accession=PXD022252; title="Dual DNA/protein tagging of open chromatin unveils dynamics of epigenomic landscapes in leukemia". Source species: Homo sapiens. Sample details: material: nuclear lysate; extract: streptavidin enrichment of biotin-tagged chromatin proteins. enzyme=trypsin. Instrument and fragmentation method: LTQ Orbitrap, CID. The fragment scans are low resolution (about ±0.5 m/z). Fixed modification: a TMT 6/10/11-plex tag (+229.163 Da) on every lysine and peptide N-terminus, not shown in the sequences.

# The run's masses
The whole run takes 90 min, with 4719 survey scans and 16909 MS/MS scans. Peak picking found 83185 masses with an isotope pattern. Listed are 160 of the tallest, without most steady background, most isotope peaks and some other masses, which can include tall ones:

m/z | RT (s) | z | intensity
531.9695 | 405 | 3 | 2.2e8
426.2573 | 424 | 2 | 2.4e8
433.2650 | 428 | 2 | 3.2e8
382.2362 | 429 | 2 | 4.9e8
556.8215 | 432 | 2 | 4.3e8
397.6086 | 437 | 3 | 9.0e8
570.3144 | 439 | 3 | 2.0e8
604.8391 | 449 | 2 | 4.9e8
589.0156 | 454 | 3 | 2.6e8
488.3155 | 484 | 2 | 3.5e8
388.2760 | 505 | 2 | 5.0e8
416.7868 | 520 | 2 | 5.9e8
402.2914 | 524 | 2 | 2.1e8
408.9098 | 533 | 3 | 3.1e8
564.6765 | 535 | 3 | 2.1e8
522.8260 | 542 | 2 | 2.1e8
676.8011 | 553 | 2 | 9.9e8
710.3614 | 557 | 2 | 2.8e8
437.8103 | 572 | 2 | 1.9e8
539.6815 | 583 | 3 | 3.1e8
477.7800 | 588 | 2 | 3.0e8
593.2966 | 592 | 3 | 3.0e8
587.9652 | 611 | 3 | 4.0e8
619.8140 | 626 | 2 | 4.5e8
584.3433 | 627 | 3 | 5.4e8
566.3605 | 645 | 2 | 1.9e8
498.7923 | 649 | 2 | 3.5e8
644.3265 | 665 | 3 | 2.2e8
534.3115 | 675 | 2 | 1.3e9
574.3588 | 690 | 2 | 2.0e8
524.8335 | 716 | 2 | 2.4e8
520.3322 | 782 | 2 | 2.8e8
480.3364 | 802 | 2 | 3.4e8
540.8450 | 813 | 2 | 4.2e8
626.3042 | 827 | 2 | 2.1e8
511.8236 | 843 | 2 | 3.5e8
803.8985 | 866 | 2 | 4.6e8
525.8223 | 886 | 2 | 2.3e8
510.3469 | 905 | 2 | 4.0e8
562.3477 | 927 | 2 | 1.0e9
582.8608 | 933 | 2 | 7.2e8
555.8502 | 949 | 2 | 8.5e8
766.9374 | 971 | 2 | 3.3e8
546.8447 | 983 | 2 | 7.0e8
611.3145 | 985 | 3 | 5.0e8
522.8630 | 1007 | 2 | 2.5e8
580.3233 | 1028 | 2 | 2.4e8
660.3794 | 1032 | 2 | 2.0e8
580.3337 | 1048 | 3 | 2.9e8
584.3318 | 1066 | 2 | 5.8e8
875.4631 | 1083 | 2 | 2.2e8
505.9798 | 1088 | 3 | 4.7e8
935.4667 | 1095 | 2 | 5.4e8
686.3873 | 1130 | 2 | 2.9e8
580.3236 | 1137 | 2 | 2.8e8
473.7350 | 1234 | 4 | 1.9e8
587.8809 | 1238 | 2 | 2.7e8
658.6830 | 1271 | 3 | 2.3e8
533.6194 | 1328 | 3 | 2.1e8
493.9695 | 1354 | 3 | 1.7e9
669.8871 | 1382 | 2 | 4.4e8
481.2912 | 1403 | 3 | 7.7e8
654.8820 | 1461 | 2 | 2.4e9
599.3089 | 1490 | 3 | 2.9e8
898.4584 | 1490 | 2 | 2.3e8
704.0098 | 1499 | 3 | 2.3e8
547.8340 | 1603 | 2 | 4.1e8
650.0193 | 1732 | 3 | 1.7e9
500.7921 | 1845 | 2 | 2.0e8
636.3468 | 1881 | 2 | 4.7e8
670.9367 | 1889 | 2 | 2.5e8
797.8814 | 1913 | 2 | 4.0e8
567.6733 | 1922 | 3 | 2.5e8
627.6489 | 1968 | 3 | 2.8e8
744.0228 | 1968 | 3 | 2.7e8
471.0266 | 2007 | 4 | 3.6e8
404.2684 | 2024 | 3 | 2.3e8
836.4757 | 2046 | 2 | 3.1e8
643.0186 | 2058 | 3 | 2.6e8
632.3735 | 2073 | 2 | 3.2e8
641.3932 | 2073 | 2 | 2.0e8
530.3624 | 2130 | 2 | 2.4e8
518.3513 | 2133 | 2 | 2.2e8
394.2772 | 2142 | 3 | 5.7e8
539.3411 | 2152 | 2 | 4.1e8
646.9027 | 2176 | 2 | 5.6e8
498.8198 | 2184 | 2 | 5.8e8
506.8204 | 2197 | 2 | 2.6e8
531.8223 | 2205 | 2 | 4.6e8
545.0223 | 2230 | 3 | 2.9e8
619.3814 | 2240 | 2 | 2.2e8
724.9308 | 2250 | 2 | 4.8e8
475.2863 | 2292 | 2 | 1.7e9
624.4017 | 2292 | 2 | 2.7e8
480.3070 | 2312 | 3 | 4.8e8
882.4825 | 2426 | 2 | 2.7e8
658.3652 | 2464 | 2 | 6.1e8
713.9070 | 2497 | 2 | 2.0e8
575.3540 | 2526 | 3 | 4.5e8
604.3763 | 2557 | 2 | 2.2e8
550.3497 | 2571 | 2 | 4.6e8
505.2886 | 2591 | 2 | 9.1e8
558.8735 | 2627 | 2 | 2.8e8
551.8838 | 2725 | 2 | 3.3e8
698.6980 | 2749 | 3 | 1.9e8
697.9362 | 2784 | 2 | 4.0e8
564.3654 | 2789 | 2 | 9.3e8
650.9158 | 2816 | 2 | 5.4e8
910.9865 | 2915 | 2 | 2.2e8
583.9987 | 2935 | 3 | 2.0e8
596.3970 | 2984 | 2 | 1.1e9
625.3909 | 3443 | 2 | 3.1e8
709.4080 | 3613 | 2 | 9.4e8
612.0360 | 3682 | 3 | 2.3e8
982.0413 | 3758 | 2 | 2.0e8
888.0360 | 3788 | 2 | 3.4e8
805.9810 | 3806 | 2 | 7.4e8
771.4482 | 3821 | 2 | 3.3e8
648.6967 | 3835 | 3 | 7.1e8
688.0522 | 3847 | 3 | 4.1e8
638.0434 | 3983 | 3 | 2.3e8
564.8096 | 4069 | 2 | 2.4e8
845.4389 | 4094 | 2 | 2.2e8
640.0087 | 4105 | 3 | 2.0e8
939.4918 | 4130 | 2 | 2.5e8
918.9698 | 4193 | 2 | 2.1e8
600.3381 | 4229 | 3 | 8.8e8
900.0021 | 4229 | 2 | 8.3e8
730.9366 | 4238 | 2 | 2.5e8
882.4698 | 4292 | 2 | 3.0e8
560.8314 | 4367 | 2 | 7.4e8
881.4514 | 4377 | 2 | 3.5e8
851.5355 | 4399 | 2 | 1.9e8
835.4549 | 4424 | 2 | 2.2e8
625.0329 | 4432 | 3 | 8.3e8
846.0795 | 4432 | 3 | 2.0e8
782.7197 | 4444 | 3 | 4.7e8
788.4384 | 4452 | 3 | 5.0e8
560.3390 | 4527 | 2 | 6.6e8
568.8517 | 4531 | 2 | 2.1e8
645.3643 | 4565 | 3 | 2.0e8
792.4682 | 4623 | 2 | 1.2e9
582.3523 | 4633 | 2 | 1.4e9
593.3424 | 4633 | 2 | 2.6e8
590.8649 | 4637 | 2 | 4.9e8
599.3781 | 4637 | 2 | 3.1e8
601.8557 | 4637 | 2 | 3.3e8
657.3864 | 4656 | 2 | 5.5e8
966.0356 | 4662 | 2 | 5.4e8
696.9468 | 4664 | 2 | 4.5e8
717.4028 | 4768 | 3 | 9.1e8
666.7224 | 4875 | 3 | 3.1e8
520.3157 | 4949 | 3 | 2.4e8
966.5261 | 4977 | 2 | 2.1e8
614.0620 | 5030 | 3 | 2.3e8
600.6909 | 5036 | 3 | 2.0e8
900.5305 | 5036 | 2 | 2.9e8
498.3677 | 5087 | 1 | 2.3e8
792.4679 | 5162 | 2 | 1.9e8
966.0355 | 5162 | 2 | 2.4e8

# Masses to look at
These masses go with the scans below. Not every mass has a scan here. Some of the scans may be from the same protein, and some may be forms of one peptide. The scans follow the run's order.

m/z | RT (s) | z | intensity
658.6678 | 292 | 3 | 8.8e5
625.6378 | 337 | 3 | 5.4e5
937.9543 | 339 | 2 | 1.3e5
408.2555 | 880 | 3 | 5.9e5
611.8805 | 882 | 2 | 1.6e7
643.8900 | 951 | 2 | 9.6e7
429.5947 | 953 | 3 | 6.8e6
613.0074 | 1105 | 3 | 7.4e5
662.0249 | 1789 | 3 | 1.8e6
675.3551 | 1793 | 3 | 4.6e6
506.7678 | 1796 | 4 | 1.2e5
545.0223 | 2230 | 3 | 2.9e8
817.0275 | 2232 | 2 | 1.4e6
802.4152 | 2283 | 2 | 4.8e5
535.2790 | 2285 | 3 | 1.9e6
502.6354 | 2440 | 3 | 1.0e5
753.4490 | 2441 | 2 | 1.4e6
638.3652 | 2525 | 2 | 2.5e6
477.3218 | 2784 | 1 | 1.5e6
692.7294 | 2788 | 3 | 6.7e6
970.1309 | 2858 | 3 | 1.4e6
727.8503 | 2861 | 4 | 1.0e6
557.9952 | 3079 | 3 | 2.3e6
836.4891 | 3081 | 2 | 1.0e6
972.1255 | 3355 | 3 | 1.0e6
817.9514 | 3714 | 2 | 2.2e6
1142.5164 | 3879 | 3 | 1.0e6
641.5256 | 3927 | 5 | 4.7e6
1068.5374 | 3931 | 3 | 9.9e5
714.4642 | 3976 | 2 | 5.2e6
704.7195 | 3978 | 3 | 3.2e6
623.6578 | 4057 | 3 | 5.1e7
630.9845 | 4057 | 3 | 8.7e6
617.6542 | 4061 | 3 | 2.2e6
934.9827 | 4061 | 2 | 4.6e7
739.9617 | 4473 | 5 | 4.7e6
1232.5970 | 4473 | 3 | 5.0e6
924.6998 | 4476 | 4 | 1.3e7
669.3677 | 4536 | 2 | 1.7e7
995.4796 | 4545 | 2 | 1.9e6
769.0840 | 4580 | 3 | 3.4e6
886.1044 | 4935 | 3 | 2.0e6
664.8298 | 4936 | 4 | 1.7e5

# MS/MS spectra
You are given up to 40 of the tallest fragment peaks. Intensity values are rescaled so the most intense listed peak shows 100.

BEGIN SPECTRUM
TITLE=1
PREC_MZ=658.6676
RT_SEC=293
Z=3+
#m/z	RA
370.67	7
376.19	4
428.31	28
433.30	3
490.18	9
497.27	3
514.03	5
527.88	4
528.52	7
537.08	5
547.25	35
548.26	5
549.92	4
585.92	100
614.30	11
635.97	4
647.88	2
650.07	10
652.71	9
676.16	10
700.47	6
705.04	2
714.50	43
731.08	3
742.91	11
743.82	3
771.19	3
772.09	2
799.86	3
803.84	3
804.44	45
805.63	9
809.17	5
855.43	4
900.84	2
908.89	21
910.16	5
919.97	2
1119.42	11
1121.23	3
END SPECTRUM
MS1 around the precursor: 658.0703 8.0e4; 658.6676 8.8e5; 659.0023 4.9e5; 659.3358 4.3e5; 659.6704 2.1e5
Leading candidate: QRPEDAEDGAEGGGK - 99%
Peaks accounted for:
ion	m/z
y(1)	376.19
y(2)	433.30
y(3)	490.18
y(4)	547.25
y(5)	676.16
y(7)	804.44
y(10)	1119.42
y(13)++	731.08
b(4)++	370.67
b(5)	855.43
b(5)++	428.31
b(8)++	585.92
b(9)++	614.30
b(10)++	650.07
b(11)++	714.50
b(12)++	742.91
b(13)++	771.19
b(2)-NH3	497.27
p-H2O+++	652.71
y(4) isotope	548.26
y(7) isotope	805.63

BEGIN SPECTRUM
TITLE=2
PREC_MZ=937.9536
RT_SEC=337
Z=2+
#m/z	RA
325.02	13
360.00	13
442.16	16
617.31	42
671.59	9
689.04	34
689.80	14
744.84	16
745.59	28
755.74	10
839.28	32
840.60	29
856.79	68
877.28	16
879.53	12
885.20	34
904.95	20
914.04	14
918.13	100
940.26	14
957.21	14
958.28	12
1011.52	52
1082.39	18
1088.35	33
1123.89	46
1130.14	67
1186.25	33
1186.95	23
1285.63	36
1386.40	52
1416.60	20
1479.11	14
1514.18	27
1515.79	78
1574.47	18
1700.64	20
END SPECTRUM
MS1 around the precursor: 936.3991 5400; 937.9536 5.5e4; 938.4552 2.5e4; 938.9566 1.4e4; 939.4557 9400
Leading candidate: AASTGQPDNDVTEGQR - 99%
Peaks accounted for:
ion	m/z
y(3)	360.00
y(6)	689.04
y(8)	918.13
y(10)	1130.14
y(13)	1416.60
y(15)	1574.47
b(5)	617.31
b(8)	957.21
b(10)	1186.25
b(11)	1285.63
b(12)	1386.40
b(13)	1515.79
b(15)	1700.64
b(8)-NH3	940.26

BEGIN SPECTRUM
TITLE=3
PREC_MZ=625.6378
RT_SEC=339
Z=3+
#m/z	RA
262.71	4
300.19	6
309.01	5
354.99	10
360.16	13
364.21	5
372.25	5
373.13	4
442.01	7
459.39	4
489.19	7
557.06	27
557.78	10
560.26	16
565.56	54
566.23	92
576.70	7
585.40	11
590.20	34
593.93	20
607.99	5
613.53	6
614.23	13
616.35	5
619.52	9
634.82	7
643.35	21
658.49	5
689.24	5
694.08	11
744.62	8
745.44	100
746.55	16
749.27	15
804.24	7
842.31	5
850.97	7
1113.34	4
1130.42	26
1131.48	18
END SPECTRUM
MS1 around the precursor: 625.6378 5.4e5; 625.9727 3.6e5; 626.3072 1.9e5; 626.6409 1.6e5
Same neutral mass as scan 2, in a different charge state and at about the same time. Shared peaks include scan 2's y(3), y(6) and y(10).
Leading candidate: AASTGQPDNDVTEGQR - 99%
Peaks accounted for:
ion	m/z
y(3)	360.16
y(4)	489.19
y(5)	590.20
y(6)	689.24
y(7)	804.24
y(10)	1130.42
y(10)++	566.23
y(12)++	658.49
b(2)	372.25
b(4)	560.26
b(6)	745.44
b(10)++	593.93
b(11)++	643.35
b(12)++	694.08
b(15)++	850.97
b(13)-H2O++	749.27
p-H2O+++	619.52
b(6) isotope	746.55
y(10) isotope	1131.48

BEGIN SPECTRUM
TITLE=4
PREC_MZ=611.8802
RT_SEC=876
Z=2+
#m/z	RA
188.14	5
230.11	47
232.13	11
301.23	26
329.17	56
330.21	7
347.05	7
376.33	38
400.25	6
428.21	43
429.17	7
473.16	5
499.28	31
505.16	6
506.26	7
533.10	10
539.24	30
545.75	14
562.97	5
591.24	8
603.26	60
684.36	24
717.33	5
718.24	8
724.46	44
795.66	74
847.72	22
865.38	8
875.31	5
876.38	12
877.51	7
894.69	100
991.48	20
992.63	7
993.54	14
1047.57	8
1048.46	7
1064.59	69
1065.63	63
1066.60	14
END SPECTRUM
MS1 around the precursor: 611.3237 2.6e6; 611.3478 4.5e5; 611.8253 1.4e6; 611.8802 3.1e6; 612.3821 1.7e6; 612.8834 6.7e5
Leading candidate: VVANAYK - 95%
Peaks accounted for:
ion	m/z
y(1)	376.33
y(2)	539.24
y(4)	724.46
y(5)	795.66
y(6)	894.69
b(1)	329.17
b(2)	428.21
b(3)	499.28
b(5)	684.36
b(6)	847.72
a(1)	301.23
a(2)	400.25
p-H2O++	603.26
b(2) isotope	429.17

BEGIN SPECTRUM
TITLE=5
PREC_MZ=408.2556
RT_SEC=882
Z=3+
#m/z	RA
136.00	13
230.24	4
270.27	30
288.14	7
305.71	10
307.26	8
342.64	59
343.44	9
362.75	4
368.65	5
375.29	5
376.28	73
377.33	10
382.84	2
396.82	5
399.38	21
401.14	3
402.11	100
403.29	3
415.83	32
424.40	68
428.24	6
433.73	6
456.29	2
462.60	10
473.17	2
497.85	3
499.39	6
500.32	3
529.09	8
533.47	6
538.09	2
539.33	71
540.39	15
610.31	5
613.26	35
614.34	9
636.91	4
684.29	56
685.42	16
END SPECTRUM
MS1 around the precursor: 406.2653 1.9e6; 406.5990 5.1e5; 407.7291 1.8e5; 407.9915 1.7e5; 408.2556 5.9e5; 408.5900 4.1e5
The same neutral mass as scan 4, in a different charge state and at about the same time. Recurring here: that scan's b(2), b(3), b(5), y(1) and y(2).
Leading candidate: VVANAYK - 95%
Peaks accounted for:
ion	m/z
y(1)	376.28
y(2)	539.33
y(2)++	270.27
y(3)	610.31
y(3)++	305.71
y(4)++	362.75
b(2)	428.24
b(3)	499.39
b(4)	613.26
b(4)++	307.26
b(5)	684.29
b(5)++	342.64
b(6)++	424.40
Imm-Y	136.00
y(1) isotope	377.33
y(2) isotope	540.39
b(4) isotope	614.34
b(5) isotope	685.42

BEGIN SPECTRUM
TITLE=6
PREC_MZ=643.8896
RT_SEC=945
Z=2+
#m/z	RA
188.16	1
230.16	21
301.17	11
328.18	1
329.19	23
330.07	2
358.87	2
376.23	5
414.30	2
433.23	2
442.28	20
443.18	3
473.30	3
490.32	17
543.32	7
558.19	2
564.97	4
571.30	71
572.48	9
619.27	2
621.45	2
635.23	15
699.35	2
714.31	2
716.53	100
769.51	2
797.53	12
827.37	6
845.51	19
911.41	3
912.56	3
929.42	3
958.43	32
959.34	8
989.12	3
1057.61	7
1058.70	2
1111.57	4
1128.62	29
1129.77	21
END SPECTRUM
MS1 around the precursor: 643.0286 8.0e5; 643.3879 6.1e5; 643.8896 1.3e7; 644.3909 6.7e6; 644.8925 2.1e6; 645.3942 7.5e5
Leading candidate: VLEPENK - 99%
Peaks accounted for:
ion	m/z
y(1)	376.23
y(2)	490.32
y(3)	619.27
y(4)	716.53
y(5)	845.51
y(6)	958.43
b(1)	329.19
b(2)	442.28
b(3)	571.30
b(5)	797.53
b(6)	911.41
y(2)-NH3	473.30
y(4)-NH3	699.35
y(5)-H2O	827.37
a(1)	301.17
a(2)	414.30
a(3)	543.32
b(2) isotope	443.18
b(3) isotope	572.48
b(6) isotope	912.56
y(6) isotope	959.34

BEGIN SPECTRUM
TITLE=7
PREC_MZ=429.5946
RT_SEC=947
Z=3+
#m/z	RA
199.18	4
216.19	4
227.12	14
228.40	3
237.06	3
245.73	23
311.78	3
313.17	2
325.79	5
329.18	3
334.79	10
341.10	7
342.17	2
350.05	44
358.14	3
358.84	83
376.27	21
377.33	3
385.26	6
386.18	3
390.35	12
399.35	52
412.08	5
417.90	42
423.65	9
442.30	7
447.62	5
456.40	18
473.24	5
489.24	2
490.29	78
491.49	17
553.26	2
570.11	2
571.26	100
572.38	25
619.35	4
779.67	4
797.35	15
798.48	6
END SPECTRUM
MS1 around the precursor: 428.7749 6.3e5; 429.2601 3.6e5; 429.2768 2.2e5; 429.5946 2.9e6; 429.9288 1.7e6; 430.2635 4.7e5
The same neutral mass as scan 6, at another charge and at about the same time. The peaks in common include that scan's b(1), b(2), b(3), b(5), y(1), y(2) and y(3).
Leading candidate: VLEPENK - 99%
Peaks accounted for:
ion	m/z
y(1)	376.27
y(2)	490.29
y(2)++	245.73
y(3)	619.35
y(4)++	358.84
b(1)	329.18
b(2)	442.30
b(3)	571.26
b(4)++	334.79
b(5)	797.35
b(5)++	399.35
b(6)++	456.40
y(2)-NH3	473.24
b(3)-H2O	553.26
b(4)-H2O++	325.79
b(5)-H2O++	390.35
y(1) isotope	377.33
y(2) isotope	491.49
b(3) isotope	572.38
b(5) isotope	798.48

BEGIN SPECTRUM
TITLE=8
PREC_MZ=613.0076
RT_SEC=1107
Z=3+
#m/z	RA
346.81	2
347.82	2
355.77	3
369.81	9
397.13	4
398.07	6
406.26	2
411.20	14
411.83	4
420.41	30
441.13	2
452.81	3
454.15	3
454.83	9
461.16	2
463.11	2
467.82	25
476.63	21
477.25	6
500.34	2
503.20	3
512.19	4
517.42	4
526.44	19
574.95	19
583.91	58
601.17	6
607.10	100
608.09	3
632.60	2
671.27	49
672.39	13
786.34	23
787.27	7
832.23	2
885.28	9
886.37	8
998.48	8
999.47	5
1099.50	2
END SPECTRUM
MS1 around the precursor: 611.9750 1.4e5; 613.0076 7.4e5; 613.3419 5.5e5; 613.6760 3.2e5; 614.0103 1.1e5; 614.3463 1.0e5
Leading candidate: QAATHTLVDPITGQR - 99%
Peaks accounted for:
ion	m/z
y(4)	461.16
y(6)	671.27
y(7)	786.34
y(8)	885.28
y(9)	998.48
y(10)	1099.50
b(4)	601.17
b(5)++	369.81
b(6)++	420.41
b(7)++	476.63
b(8)++	526.44
b(9)++	583.91
b(2)-H2O	411.20
b(7)-H2O++	467.82
b(9)-H2O++	574.95
p-H2O+++	607.10
y(6) isotope	672.39
y(7) isotope	787.27
y(9) isotope	999.47

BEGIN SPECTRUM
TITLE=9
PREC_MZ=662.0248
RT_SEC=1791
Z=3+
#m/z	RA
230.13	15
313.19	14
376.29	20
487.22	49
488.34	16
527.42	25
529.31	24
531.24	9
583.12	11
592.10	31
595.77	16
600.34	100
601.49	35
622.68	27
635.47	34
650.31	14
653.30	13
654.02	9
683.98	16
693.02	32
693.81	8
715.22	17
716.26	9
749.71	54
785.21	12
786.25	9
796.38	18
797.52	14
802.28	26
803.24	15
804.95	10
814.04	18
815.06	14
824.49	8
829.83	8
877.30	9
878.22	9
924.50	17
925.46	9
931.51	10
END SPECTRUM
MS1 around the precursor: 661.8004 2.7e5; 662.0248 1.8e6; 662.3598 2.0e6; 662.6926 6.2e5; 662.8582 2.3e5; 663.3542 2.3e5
Leading candidate: EAVAPVQEESDLE(-h2o)K - 65% / EAVAPVQEESD(-h2o)LEK - 20%
Too few site-determining ions to place the modification firmly.
Peaks accounted for (first sequence):
ion	m/z
y(1)	376.29
y(2)	487.22
y(4)	715.22
y(5)	802.28
y(6)	931.51
y(7)++	531.24
b(3)	529.31
b(7)	924.50
b(8)++	527.42
b(9)++	592.10
b(10)++	635.47
b(12)++	749.71
y(3) or b(4)	600.34
b(11)-H2O++ or y(10)-H2O++	683.98
y(10)++ or b(11)++	693.02
y(2) isotope	488.34
y(4) isotope	716.26
y(5) isotope	803.24
b(7) isotope	925.46

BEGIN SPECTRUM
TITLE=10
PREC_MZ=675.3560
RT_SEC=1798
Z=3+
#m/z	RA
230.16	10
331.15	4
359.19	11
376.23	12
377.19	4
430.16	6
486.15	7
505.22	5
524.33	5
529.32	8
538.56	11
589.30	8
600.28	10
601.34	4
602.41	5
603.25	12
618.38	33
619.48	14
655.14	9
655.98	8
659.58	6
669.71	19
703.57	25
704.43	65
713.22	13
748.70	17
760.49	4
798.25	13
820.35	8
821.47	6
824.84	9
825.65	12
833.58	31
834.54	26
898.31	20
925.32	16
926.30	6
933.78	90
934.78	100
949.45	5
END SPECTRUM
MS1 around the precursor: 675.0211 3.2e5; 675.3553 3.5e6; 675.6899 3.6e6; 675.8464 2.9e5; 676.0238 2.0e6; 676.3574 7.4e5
Leading candidate: EAVAPVQEESDLEK, carrying a sodium ion in place of a proton (+21.982 Da) at an undetermined site - 90%
Peaks accounted for:
ion	m/z
y(1)	376.23
y(2)	505.22
y(3)	618.38
y(5)	820.35
y(6)	949.45
y(10)++	713.22
y(11)++	748.70
y(12)++	798.25
y(13)++	833.58
b(1)	359.19
b(2)	430.16
b(3)	529.32
b(4)	600.28
b(8)++	538.56
b(9)++	603.25
b(12)++	760.49
a(1)	331.15
p-H2O+++	669.71
y(1) isotope	377.19
y(3) isotope	619.48

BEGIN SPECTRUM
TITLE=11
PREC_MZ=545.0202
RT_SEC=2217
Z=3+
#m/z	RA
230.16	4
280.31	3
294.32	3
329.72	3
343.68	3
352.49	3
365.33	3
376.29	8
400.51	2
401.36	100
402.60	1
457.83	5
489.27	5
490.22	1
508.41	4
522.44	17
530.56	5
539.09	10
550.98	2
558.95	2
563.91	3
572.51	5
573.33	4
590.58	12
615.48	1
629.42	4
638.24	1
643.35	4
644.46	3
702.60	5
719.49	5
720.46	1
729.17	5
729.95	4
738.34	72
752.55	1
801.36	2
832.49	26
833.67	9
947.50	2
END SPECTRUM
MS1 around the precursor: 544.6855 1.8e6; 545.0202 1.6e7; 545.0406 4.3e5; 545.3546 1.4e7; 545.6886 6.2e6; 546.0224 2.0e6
Leading candidate: KVDLETLK - 99%
Peaks accounted for:
ion	m/z
y(1)	376.29
y(2)	489.27
y(3)	590.58
y(4)	719.49
y(5)	832.49
y(6)	947.50
b(1)++	294.32
b(3)++	401.36
b(4)++	457.83
b(5)++	522.44
b(7)++	629.42
b(6)-H2O++	563.91
p-H2O+++	539.09
y(2) isotope	490.22
y(4) isotope	720.46
y(5) isotope	833.67

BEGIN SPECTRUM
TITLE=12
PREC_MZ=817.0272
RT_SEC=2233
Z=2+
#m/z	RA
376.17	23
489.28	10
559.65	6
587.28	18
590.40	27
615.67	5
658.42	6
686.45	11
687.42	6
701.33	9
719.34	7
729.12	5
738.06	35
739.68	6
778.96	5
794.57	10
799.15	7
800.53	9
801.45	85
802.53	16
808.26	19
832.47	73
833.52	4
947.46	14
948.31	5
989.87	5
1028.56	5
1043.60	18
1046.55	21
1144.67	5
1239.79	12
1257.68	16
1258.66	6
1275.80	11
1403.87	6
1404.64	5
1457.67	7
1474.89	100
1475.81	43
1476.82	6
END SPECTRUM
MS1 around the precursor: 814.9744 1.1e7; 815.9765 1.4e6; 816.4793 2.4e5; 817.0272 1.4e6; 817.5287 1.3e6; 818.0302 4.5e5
The same neutral mass as scan 11, in a different charge state and at about the same time. Shared peaks include that scan's y(1), y(2), y(3), y(4), y(5) and y(6).
Leading candidate: KVDLETLK - 99%
Peaks accounted for:
ion	m/z
y(1)	376.17
y(2)	489.28
y(3)	590.40
y(4)	719.34
y(5)	832.47
y(6)	947.46
y(7)	1046.55
b(1)	587.28
b(2)	686.45
b(3)	801.45
b(5)	1043.60
b(6)	1144.67
b(7)	1257.68
y(4)-H2O	701.33
y(7)-H2O	1028.56
b(7)-H2O	1239.79
a(2)	658.42
p-H2O++	808.26
b(2) isotope	687.42
b(3) isotope	802.53
y(5) isotope	833.52
y(6) isotope	948.31
b(7) isotope	1258.66

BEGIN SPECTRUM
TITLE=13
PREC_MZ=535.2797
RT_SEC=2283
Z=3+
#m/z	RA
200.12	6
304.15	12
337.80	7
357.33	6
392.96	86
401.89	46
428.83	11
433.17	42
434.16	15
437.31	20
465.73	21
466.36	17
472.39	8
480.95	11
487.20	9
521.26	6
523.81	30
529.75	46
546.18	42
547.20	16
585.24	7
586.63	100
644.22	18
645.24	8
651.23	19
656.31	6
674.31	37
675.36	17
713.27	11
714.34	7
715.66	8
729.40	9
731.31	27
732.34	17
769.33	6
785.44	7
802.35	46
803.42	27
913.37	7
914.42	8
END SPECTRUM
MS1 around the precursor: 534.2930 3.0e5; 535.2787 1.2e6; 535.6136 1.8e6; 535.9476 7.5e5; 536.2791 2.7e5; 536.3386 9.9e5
Leading candidate: WDLSAQQIEER - 99%
Peaks accounted for:
ion	m/z
y(2)	304.15
y(3)	433.17
y(4)	546.18
y(5)	674.31
y(5)++	337.80
y(7)++	437.31
y(8)++	480.95
b(3)	644.22
b(4)	731.31
b(6)++	465.73
b(7)++	529.75
b(8)++	586.63
b(9)++	651.23
b(10)++	715.66
y(5)-H2O	656.31
b(4)-H2O	713.27
b(6)-NH3	913.37
y(6)++ or b(5)++	401.89
y(6) or b(5)	802.35
y(3) isotope	434.16
y(4) isotope	547.20
b(3) isotope	645.24
y(5) isotope	675.36

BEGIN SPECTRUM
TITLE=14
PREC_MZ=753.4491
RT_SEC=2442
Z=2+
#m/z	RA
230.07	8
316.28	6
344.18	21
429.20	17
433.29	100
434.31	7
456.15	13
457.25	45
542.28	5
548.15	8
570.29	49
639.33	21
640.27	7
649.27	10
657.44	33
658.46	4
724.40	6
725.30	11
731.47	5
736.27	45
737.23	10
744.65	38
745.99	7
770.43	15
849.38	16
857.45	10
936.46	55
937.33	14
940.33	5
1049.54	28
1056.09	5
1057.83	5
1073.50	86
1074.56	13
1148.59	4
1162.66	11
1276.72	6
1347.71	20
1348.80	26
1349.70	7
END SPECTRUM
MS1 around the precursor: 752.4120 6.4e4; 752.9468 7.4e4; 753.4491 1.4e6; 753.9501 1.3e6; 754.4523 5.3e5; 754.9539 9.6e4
Leading candidate: NLISISTDGK - 99%
Peaks accounted for:
ion	m/z
y(2)	433.29
y(3)	548.15
y(4)	649.27
y(5)	736.27
y(6)	849.38
y(7)	936.46
y(8)	1049.54
y(9)	1162.66
b(1)	344.18
b(2)	457.25
b(3)	570.29
b(4)	657.44
b(5)	770.43
b(6)	857.45
b(8)	1073.50
b(4)-H2O	639.33
a(1)	316.28
a(2)	429.20
a(3)	542.28
p-H2O++	744.65
y(2) isotope	434.31
b(4) isotope	658.46
y(5) isotope	737.23
y(7) isotope	937.33
b(8) isotope	1074.56

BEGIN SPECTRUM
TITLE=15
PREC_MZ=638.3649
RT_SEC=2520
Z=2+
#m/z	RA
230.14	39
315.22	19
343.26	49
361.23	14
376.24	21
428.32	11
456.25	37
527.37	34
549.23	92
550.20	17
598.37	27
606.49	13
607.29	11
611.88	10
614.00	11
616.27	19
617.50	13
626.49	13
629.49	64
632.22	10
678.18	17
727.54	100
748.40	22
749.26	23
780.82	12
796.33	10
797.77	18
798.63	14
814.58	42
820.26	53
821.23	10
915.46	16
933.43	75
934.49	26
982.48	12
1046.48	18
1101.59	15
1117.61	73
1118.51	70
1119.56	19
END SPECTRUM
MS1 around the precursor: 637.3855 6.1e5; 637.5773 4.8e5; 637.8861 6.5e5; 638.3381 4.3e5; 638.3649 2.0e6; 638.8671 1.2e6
Leading candidate: LLAAESWTR - 99%
Peaks accounted for:
ion	m/z
y(4)	549.23
y(5)	678.18
y(6)	749.26
y(7)	820.26
y(8)	933.43
b(1)	343.26
b(2)	456.25
b(3)	527.37
b(4)	598.37
b(5)	727.54
b(6)	814.58
b(8)	1101.59
y(8)-H2O	915.46
b(6)-H2O	796.33
b(7)-H2O	982.48
a(1)	315.22
a(2)	428.32
p-H2O++	629.49
y(4) isotope	550.20
y(7) isotope	821.23
y(8) isotope	934.49

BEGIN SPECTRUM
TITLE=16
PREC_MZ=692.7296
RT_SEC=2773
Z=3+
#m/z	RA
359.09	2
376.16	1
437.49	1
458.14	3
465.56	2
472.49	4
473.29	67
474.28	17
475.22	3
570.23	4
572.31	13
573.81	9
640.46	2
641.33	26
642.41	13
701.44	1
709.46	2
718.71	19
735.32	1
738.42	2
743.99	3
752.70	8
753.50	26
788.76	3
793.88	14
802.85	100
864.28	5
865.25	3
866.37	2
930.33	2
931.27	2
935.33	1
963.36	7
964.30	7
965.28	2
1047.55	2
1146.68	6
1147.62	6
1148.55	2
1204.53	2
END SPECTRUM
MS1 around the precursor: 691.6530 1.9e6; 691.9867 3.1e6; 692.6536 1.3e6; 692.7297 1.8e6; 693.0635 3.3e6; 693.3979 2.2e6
Leading candidate: VLQAPPPDVGN(deam)GEVPK - 95%
Peaks accounted for:
ion	m/z
y(2)	473.29
y(3)	572.31
y(12)++	718.71
b(3)	570.23
b(4)	641.33
b(5)	738.42
b(8)	1047.55
b(9)	1146.68
b(9)++	573.81
b(13)++	752.70
b(14)++	802.85
b(13)-H2O++	743.99
b(14)-H2O++ or b(14)-NH3++	793.88
y(2) isotope	474.28
b(4) isotope	642.41

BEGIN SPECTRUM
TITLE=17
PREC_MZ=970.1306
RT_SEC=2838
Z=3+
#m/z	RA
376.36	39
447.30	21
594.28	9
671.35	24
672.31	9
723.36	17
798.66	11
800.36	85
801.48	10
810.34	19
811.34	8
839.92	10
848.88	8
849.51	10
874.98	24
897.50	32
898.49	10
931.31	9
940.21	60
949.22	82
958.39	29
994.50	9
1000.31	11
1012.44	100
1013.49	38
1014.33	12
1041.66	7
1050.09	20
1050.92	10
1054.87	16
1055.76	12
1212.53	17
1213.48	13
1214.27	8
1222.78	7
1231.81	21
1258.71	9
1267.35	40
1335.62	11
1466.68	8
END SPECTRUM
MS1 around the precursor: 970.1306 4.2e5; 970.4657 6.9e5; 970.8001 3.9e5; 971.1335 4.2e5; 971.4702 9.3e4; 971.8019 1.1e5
Leading candidate: AQIEEPDPPEMETSLDSSEM(ox)AK - 99%
Peaks accounted for:
ion	m/z
y(1)	376.36
y(2)	447.30
y(3)	594.28
y(4)	723.36
y(5)	810.34
y(9)	1212.53
y(17)++	1054.87
b(4)	671.35
b(5)	800.36
b(10)	1335.62
b(11)	1466.68
b(12)++	798.66
b(13)++	848.88
b(17)++	1050.09
b(21)++	1267.35
b(13)-H2O++	839.92
b(20)-H2O++	1222.78
y(6) or b(6)	897.50
y(15)++ or b(15)++	949.22
b(7)-H2O or y(7)-H2O	994.50
y(7) or b(7)	1012.44
b(20)++ or y(20)-H2O++	1231.81
b(4) isotope	672.31
b(5) isotope	801.48
y(5) isotope	811.34
y(9) isotope	1213.48

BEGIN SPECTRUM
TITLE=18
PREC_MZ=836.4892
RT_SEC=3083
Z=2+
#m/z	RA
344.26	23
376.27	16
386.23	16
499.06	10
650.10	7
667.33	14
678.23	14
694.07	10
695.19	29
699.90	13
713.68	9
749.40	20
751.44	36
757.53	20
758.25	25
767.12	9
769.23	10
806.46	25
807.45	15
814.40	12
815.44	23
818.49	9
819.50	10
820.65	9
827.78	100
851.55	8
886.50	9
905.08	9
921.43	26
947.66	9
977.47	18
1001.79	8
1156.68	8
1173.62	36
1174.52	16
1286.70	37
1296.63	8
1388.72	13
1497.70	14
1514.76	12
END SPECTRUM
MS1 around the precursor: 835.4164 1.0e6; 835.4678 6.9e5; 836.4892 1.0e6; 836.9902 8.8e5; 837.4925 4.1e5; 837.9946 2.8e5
Leading candidate: RLPVPESITGFAR - 99%
Peaks accounted for:
ion	m/z
y(7)	751.44
y(7)++	376.27
y(9)	977.47
y(11)	1173.62
y(12)	1286.70
b(1)	386.23
b(6)	921.43
b(12)	1497.70
b(12)++	749.40
y(11)-NH3	1156.68
p-H2O++	827.78
y(11) isotope	1174.52

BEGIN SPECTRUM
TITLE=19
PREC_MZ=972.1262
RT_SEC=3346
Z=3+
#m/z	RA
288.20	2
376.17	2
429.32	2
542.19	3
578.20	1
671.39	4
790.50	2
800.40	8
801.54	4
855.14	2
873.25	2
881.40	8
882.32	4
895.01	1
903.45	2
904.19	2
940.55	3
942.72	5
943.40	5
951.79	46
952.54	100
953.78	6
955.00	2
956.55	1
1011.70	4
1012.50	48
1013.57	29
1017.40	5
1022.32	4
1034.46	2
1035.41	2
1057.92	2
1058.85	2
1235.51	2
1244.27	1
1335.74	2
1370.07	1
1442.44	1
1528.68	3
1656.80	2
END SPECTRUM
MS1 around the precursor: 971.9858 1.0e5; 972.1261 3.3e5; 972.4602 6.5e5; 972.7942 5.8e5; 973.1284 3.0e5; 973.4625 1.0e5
Relative to scan 17, the neutral mass is about 5.99 Da heavier. Recurring here: that scan's b(4), b(5) and b(10). Shifted by that mass, divided by the ion's charge: scan 17's y(17)++ to 1057.92.
Leading candidate: AQIEEPDPPEMETSLDSSEMAK, carrying a sodium ion in place of a proton (+21.982 Da) at an undetermined site - 90%
Peaks accounted for:
ion	m/z
y(6)	881.40
y(12)++	790.50
y(13)++	855.14
y(15)++	951.79
y(17)++	1057.92
b(3)	542.19
b(4)	671.39
b(5)	800.40
b(7)	1012.50
b(10)	1335.74
b(16)++	1017.40
b(5) isotope	801.54
y(6) isotope	882.32
b(7) isotope	1013.57

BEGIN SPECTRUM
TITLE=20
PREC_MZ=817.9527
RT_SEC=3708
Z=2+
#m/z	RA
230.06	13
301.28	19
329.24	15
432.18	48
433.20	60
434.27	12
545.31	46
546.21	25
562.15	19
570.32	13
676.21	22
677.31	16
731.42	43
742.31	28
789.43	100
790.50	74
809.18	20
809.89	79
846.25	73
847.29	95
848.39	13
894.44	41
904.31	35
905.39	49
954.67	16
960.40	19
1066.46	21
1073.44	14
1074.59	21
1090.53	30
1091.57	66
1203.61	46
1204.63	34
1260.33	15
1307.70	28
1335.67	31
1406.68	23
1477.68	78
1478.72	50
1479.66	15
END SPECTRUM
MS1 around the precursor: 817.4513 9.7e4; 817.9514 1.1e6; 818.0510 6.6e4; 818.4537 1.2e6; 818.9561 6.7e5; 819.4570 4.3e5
Leading candidate: AMLWDLNEGK - 99%
Peaks accounted for:
ion	m/z
y(2)	433.20
y(3)	562.15
y(4)	676.21
y(5)	789.43
y(6)	904.31
y(7)	1090.53
y(8)	1203.61
b(1)	301.28
b(2)	432.18
b(3)	545.31
b(4)	731.42
b(5)	846.25
b(7)	1073.44
p-H2O++	809.18
p-NH3++	809.89
y(2) isotope	434.27
y(8) isotope	1204.63

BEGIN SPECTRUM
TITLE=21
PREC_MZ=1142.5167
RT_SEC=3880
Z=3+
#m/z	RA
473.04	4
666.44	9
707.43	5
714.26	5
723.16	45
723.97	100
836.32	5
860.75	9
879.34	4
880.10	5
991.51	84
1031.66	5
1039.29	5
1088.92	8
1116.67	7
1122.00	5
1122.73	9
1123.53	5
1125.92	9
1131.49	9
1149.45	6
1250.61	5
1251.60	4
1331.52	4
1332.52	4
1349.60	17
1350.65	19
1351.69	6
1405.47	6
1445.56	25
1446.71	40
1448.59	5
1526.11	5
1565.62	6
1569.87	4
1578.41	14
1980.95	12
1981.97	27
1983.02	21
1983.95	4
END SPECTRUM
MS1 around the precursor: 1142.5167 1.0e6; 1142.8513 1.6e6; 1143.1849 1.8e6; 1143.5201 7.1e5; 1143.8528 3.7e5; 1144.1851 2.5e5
Leading candidate: DNSDFDLLTVSETANEPPQDEGN(deam)SFNSPR - 75% / DNSDFDLLTVSETANEPPQDEGNSFN(deam)SPR - 10%
Too few site-determining ions to place the modification firmly.
Peaks accounted for (first sequence):
ion	m/z
y(4)	473.04
y(6)	707.43
y(8)	879.34
y(13)	1445.56
y(13)++	723.16
y(20)++	1088.92
b(8)	1149.45
b(9)	1250.61
b(10)	1349.60
b(12)	1565.62
b(16)	1980.95
b(8)-H2O	1131.49
b(14)-H2O++ or b(14)-NH3++	860.75

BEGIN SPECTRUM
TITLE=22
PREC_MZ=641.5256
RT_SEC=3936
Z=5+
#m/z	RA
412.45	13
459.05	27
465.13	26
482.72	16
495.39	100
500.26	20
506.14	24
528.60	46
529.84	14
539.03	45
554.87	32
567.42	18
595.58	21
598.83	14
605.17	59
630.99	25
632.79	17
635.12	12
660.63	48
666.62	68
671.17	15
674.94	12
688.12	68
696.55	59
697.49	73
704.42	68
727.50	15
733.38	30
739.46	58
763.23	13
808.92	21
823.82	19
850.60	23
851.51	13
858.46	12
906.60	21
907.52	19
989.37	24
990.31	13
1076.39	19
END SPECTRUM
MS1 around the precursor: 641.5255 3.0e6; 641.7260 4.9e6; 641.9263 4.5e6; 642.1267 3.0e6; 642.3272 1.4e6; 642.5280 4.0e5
Leading candidate: AHLDHIPDYTPPLLTTISPEQESDER - 90%
Peaks accounted for:
ion	m/z
y(4)	506.14
y(5)	635.12
y(6)	763.23
y(8)	989.37
y(8)++	495.39
y(9)	1076.39
y(9)++	539.03
y(16)++	906.60
b(13)++	850.60
b(13)+++	567.42
b(14)+++	605.17
b(18)+++	739.46
y(12)++ or b(10)++	696.55
y(8) isotope	990.31

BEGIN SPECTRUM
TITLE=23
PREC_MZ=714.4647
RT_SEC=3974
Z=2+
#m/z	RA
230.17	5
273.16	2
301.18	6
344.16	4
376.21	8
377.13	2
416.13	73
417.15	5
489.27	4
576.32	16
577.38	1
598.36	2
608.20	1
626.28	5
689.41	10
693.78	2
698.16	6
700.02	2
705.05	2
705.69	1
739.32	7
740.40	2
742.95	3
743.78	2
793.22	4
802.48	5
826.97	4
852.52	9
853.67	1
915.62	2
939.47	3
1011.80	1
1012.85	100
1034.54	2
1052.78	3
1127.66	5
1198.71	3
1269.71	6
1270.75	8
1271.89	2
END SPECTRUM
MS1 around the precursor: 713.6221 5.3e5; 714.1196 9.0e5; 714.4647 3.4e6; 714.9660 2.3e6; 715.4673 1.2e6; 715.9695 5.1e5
Leading candidate: ADPILISLK - 99%
Peaks accounted for:
ion	m/z
y(1)	376.21
y(2)	489.27
y(3)	576.32
y(4)	689.41
y(5)	802.48
y(6)	915.62
y(7)	1012.85
y(8)	1127.66
b(1)	301.18
b(2)	416.13
b(4)	626.28
b(5)	739.32
b(6)	852.52
b(7)	939.47
b(8)	1052.78
b(8)-H2O	1034.54
a(1)	273.16
y(1) isotope	377.13
b(2) isotope	417.15
y(3) isotope	577.38
b(5) isotope	740.40
b(6) isotope	853.67

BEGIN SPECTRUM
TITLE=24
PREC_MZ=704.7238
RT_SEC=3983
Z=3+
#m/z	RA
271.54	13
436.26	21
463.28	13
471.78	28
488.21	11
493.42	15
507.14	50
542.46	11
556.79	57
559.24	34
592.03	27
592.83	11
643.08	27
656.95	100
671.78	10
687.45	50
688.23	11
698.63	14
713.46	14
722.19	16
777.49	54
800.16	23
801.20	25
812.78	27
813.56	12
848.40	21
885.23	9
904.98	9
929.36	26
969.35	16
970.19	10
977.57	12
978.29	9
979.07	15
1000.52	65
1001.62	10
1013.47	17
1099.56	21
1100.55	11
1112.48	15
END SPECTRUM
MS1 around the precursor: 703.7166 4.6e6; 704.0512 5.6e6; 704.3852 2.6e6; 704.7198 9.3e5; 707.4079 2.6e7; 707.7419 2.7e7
Leading candidate: LRDQEAAVAELQAALER - 99%
Peaks accounted for:
ion	m/z
y(4)	488.21
y(5)	559.24
y(6)	687.45
y(7)	800.16
y(8)	929.36
y(9)	1000.52
y(10)	1099.56
y(16)++	885.23
b(5)++	436.26
b(6)++	471.78
b(7)	1013.47
b(7)++	507.14
b(8)	1112.48
b(8)++	556.79
b(10)++	656.95
b(11)++	713.46
b(12)++	777.49
b(13)++	812.78
b(14)++	848.40
b(15)++	904.98
b(16)++	969.35
y(9) isotope	1001.62
y(10) isotope	1100.55

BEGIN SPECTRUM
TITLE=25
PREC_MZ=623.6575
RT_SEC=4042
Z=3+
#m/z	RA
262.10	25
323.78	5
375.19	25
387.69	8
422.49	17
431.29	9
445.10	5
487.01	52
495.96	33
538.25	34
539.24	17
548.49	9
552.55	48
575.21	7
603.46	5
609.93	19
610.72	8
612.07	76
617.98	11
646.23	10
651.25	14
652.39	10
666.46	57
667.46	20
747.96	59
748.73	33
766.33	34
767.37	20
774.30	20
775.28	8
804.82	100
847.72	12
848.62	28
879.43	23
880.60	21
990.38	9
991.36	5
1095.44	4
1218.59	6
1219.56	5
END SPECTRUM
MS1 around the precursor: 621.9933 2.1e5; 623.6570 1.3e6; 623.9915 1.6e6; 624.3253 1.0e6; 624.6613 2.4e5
Leading candidate: MDVAQSELDIYLSR - 99%
Peaks accounted for:
ion	m/z
y(2)	262.10
y(3)	375.19
y(4)	538.25
y(5)	651.25
y(6)	766.33
y(7)	879.43
y(9)	1095.44
y(9)++	548.49
y(10)++	612.07
b(3)	575.21
b(4)	646.23
b(4)++	323.78
b(5)	774.30
b(5)++	387.69
b(7)	990.38
b(7)++	495.96
b(8)++	552.55
b(9)	1218.59
b(9)++	609.93
b(10)++	666.46
b(11)++	747.96
b(12)++	804.82
b(13)++	847.72
y(10)-H2O++	603.46
b(7)-H2O++	487.01
y(7)-H2O++ or b(6)++	431.29
p-H2O+++	617.98
y(6) isotope	767.37
b(5) isotope	775.28
b(7) isotope	991.36
b(9) isotope	1219.56

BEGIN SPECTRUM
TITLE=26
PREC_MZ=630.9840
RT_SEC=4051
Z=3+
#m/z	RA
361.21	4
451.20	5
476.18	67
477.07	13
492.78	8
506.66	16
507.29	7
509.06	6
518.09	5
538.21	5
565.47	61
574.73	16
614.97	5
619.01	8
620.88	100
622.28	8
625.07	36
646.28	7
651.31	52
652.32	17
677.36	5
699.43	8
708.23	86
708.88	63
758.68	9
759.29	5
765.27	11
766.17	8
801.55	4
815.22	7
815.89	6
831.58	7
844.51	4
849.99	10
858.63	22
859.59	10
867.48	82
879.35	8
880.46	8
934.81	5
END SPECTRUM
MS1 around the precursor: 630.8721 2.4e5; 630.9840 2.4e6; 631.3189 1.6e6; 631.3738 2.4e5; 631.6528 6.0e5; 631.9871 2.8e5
Leading candidate: MDVAQSELDIYLSR with a sodium ion in place of a proton (+21.982 Da); the site is not settled - 40%
Peaks accounted for:
ion	m/z
y(4)	538.21
y(5)	651.31
y(7)++	451.20
y(12)++	708.23
b(1)	361.21
b(2)	476.18
b(4)	646.28
b(9)++	620.88
b(10)++	677.36
b(11)++	758.68
y(8)-H2O++	506.66
b(13)-H2O++	849.99
p-H2O+++	625.07
b(2) isotope	477.07
y(5) isotope	652.32

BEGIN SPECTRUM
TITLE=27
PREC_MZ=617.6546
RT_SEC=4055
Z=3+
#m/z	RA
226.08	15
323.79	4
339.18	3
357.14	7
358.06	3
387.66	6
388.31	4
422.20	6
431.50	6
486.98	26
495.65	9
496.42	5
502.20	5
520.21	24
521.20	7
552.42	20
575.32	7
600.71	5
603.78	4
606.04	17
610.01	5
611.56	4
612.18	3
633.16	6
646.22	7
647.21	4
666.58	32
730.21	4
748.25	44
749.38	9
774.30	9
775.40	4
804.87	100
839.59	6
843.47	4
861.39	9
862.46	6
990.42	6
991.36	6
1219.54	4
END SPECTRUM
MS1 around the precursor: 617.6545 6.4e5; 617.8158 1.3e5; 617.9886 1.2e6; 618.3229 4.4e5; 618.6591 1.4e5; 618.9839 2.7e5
Against scan 25, the neutral mass is about 18.01 Da lighter. Recurring here: scan 25's b(3), b(4), b(5), b(8)++, b(10)++ and b(12)++. Moved by the same mass: scan 25's y(3) to 357.14, y(4) to 520.21, y(5) to 633.16, y(6) to 748.25.
Leading candidate: MDVAQSELDIYLS(-h2o)R - 85%
Peaks accounted for:
ion	m/z
y(3)	357.14
y(4)	520.21
y(5)	633.16
y(6)	748.25
b(3)	575.32
b(4)	646.22
b(5)	774.30
b(8)++	552.42
b(10)++	666.58
b(12)++	804.87
y(2)-H2O	226.08
y(3)-H2O	339.18
y(4)-H2O	502.20
y(6)-H2O	730.21
y(7)-H2O++	422.20
b(9)-H2O++	600.71
y(8)++ or b(7)++	495.65
b(6) or y(7)	861.39
y(4) isotope	521.20
y(6) isotope	749.38
b(5) isotope	775.40

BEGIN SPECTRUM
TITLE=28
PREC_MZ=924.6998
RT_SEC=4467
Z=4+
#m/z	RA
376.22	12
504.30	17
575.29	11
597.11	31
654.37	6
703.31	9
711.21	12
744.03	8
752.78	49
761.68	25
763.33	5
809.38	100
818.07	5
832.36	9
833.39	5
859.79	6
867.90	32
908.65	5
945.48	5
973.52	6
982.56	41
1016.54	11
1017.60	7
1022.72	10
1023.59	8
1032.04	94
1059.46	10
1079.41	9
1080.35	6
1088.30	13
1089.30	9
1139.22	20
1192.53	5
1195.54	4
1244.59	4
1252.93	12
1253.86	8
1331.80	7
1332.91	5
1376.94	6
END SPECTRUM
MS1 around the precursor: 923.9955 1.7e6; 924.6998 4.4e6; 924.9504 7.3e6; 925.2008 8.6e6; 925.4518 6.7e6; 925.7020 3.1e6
Leading candidate: GSNSGMDSNIDLTIVEDEEEESVALEQAQK - 90%
Peaks accounted for:
ion	m/z
y(1)	376.22
y(2)	504.30
y(4)	703.31
y(5)	832.36
y(6)	945.48
y(7)	1016.54
y(13)++	859.79
y(17)++	1088.30
y(19)++	1195.54
y(20)++	1252.93
b(6)	763.33
b(9)	1079.41
b(10)	1192.53
b(15)++	867.90
y(16)-H2O++	1022.72
y(3) or b(4)	575.29
y(5) isotope	833.39
y(7) isotope	1017.60
b(9) isotope	1080.35

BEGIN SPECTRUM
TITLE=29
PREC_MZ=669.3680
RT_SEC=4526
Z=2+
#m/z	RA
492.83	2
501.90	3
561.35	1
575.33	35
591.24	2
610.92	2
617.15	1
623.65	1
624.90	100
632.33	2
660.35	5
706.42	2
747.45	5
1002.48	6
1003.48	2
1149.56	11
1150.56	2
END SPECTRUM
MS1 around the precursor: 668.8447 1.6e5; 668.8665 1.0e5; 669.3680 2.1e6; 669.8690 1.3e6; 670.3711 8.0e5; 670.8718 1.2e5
Leading candidate: AFLADPSAFVA - 90%
Peaks accounted for:
ion	m/z
y(6)	591.24
b(3)	561.35
b(4)	632.33
b(5)	747.45
b(8)	1002.48
b(9)	1149.56
p-H2O++	660.35
b(8) isotope	1003.48
b(9) isotope	1150.56

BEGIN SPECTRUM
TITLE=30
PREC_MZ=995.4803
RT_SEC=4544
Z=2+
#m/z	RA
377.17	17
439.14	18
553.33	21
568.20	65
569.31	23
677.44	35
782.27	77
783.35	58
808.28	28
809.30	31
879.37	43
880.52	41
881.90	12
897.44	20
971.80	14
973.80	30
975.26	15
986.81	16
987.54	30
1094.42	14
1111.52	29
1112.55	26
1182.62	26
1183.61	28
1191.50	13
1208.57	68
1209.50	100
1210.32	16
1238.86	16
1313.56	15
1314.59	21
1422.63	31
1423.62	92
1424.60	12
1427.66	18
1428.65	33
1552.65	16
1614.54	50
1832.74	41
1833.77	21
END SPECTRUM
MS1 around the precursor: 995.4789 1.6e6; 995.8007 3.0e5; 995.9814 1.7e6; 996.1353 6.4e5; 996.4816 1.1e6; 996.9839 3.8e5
Leading candidate: FWNMALTDVDETYR - 99%
Peaks accounted for:
ion	m/z
y(3)	439.14
y(4)	568.20
y(6)	782.27
y(7)	897.44
y(9)	1111.52
y(10)	1182.62
y(11)	1313.56
y(12)	1427.66
b(1)	377.17
b(3)	677.44
b(4)	808.28
b(5)	879.37
b(8)	1208.57
b(10)	1422.63
y(9)-NH3	1094.42
b(8)-NH3	1191.50
y(4) isotope	569.31

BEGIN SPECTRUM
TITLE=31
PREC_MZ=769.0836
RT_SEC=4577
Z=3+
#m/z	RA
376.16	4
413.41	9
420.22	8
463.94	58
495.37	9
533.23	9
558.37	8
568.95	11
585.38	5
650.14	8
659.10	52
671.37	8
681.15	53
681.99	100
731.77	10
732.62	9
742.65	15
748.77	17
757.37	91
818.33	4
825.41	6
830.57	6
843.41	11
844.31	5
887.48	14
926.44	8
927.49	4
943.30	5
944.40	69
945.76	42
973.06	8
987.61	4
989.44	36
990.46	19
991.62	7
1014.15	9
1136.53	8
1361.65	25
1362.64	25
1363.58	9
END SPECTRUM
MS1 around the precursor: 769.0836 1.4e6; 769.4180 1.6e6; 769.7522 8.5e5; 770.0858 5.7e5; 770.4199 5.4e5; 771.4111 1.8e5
Leading candidate: VTQIATTPQFPDMILSASR - 99%
Peaks accounted for:
ion	m/z
y(4)	420.22
y(5)	533.23
y(9)	989.44
y(9)++	495.37
y(10)	1136.53
y(10)++	568.95
y(12)	1361.65
y(12)++	681.15
y(13)++	731.77
y(15)++	818.33
b(3)	558.37
b(4)	671.37
b(6)	843.41
b(7)	944.40
b(9)++	585.38
b(10)++	659.10
b(13)++	830.57
b(14)++	887.48
b(6)-H2O	825.41
b(7)-H2O	926.44
b(6) isotope	844.31
y(9) isotope	990.46
y(12) isotope	1362.64

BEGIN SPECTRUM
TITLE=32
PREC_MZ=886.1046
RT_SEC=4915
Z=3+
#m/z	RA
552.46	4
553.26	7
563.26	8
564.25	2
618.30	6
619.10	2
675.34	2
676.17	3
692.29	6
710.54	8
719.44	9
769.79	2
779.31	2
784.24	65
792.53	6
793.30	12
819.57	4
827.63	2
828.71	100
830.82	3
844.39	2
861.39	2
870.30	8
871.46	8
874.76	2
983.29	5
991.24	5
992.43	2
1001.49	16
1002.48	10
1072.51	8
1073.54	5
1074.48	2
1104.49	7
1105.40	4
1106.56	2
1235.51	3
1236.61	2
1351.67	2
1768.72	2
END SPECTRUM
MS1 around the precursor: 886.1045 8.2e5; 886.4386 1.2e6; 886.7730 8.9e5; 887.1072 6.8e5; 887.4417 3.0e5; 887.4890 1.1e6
Leading candidate: VDGETM(ox)IIMDSFALPVEGTETR - 85%
Peaks accounted for:
ion	m/z
y(5)	563.26
y(6)	692.29
y(9)	1001.49
y(10)	1072.51
b(8)	1104.49
b(9)	1235.51
b(9)++	618.30
b(11)++	719.44
b(12)++	793.30
b(13)++	828.71
b(14)	1768.72
y(6)-NH3	675.34
y(8)-H2O	870.30
b(11)-H2O++	710.54
b(12)-H2O++	784.24
b(13)-H2O++	819.57
y(5) isotope	564.25
y(9) isotope	1002.48
y(10) isotope	1073.54
b(8) isotope	1105.40
b(9) isotope	1236.61

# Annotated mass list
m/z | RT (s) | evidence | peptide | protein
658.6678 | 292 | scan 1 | QRPEDAEDGAEGGGK | NSUN2
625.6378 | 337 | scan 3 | AASTGQPDNDVTEGQR | NSUN2
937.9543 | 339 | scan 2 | AASTGQPDNDVTEGQR | NSUN2
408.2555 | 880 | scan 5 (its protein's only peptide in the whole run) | VVANAYK | RPRD2 (rests on one peptide)
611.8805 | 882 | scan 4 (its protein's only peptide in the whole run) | VVANAYK | RPRD2 (rests on one peptide)
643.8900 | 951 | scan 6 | VLEPENK | RSF1
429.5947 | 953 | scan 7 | VLEPENK | RSF1
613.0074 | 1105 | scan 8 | QAATHTLVDPITGQR | EPPK1
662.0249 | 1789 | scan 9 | EAVAPVQEESDLE(-h2o)K (site uncertain) | DYNC1I2
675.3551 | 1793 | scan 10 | EAVAPVQEESDLEK plus a sodium ion in place of a proton (+21.982 Da), site not determined | DYNC1I2
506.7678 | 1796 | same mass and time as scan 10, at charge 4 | EAVAPVQEESDLEK with a sodium ion in place of a proton (+21.982 Da) (unlocalised) | DYNC1I2
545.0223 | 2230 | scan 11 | KVDLETLK | RSF1
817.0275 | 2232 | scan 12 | KVDLETLK | RSF1
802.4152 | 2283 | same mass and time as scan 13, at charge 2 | WDLSAQQIEER | THOP1
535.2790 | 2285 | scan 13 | WDLSAQQIEER | THOP1
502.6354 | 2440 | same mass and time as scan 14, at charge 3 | NLISISTDGK | DYNC1I2
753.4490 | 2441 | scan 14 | NLISISTDGK | DYNC1I2
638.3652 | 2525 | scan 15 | LLAAESWTR | ZNF646
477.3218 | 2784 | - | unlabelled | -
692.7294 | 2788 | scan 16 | VLQAPPPDVGN(deam)GEVPK | RSF1
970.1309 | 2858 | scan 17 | AQIEEPDPPEMETSLDSSEM(ox)AK | RSF1
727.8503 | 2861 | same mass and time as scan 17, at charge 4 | AQIEEPDPPEMETSLDSSEM(ox)AK | RSF1
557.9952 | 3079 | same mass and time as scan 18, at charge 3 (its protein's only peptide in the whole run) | RLPVPESITGFAR | CISD2 (rests on one peptide)
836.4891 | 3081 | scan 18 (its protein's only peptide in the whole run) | RLPVPESITGFAR | CISD2 (rests on one peptide)
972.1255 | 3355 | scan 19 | AQIEEPDPPEMETSLDSSEMAK and a sodium ion in place of a proton (+21.982 Da), position not fixed by the fragments | RSF1
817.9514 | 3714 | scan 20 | AMLWDLNEGK | RACK1
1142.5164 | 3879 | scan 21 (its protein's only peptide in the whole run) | DNSDFDLLTVSETANEPPQDEGN(deam)SFNSPR (site uncertain) | EIF3D (rests on one peptide)
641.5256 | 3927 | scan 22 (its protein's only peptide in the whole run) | AHLDHIPDYTPPLLTTISPEQESDER | CLASRP (rests on one peptide)
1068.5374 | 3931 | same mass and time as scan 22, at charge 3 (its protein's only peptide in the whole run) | AHLDHIPDYTPPLLTTISPEQESDER | CLASRP (rests on one peptide)
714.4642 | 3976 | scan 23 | ADPILISLK | CORO1C
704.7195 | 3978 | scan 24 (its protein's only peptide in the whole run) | LRDQEAAVAELQAALER | G0S2 (rests on one peptide)
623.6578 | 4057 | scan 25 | MDVAQSELDIYLSR | SMC4
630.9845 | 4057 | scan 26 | MDVAQSELDIYLSR and a sodium ion in place of a proton (+21.982 Da), position not fixed by the fragments (only a guess) | SMC4, if the peptide is right
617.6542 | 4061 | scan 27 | MDVAQSELDIYLS(-h2o)R | SMC4
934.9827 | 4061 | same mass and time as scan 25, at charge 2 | MDVAQSELDIYLSR | SMC4
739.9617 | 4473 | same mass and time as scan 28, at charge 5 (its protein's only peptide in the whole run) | GSNSGMDSNIDLTIVEDEEEESVALEQAQK | CAVIN2 (rests on one peptide)
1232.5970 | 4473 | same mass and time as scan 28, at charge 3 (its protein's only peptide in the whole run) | GSNSGMDSNIDLTIVEDEEEESVALEQAQK | CAVIN2 (rests on one peptide)
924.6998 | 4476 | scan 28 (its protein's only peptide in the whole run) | GSNSGMDSNIDLTIVEDEEEESVALEQAQK | CAVIN2 (rests on one peptide)
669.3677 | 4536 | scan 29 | AFLADPSAFVA | RPLP0 (or a close relative)
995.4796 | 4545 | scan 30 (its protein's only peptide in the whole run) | FWNMALTDVDETYR | LSM11 (rests on one peptide)
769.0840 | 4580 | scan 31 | VTQIATTPQFPDMILSASR | RACK1
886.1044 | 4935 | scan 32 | VDGETM(ox)IIMDSFALPVEGTETR | COPS5
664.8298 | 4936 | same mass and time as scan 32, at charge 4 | VDGETM(ox)IIMDSFALPVEGTETR | COPS5

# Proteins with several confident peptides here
- Scans 1, 2 and 3: 2 peptides of RNA cytosine C(5)-methyltransferase NSUN2 (NSUN2, Q08J23). These scans cover residues 14-28 and 722-737 of its 767 residues.
- Scans 6, 7, 11, 12, 16, 17 and 19: 4 peptides of Remodeling and spacing factor 1 (RSF1, Q96T23). These scans cover residues 50-65, 527-548, 663-670 and 752-758 of its 1441 residues.
- Scans 9, 10 and 14: 2 peptides of Cytoplasmic dynein 1 intermediate chain 2 (DYNC1I2, Q13409). These scans cover residues 42-55 and 397-406 of its 638 residues.
- Scans 20 and 31: 2 peptides of Small ribosomal subunit protein RACK1 (RACK1, P63244). These scans cover residues 18-36 and 216-225 of its 317 residues.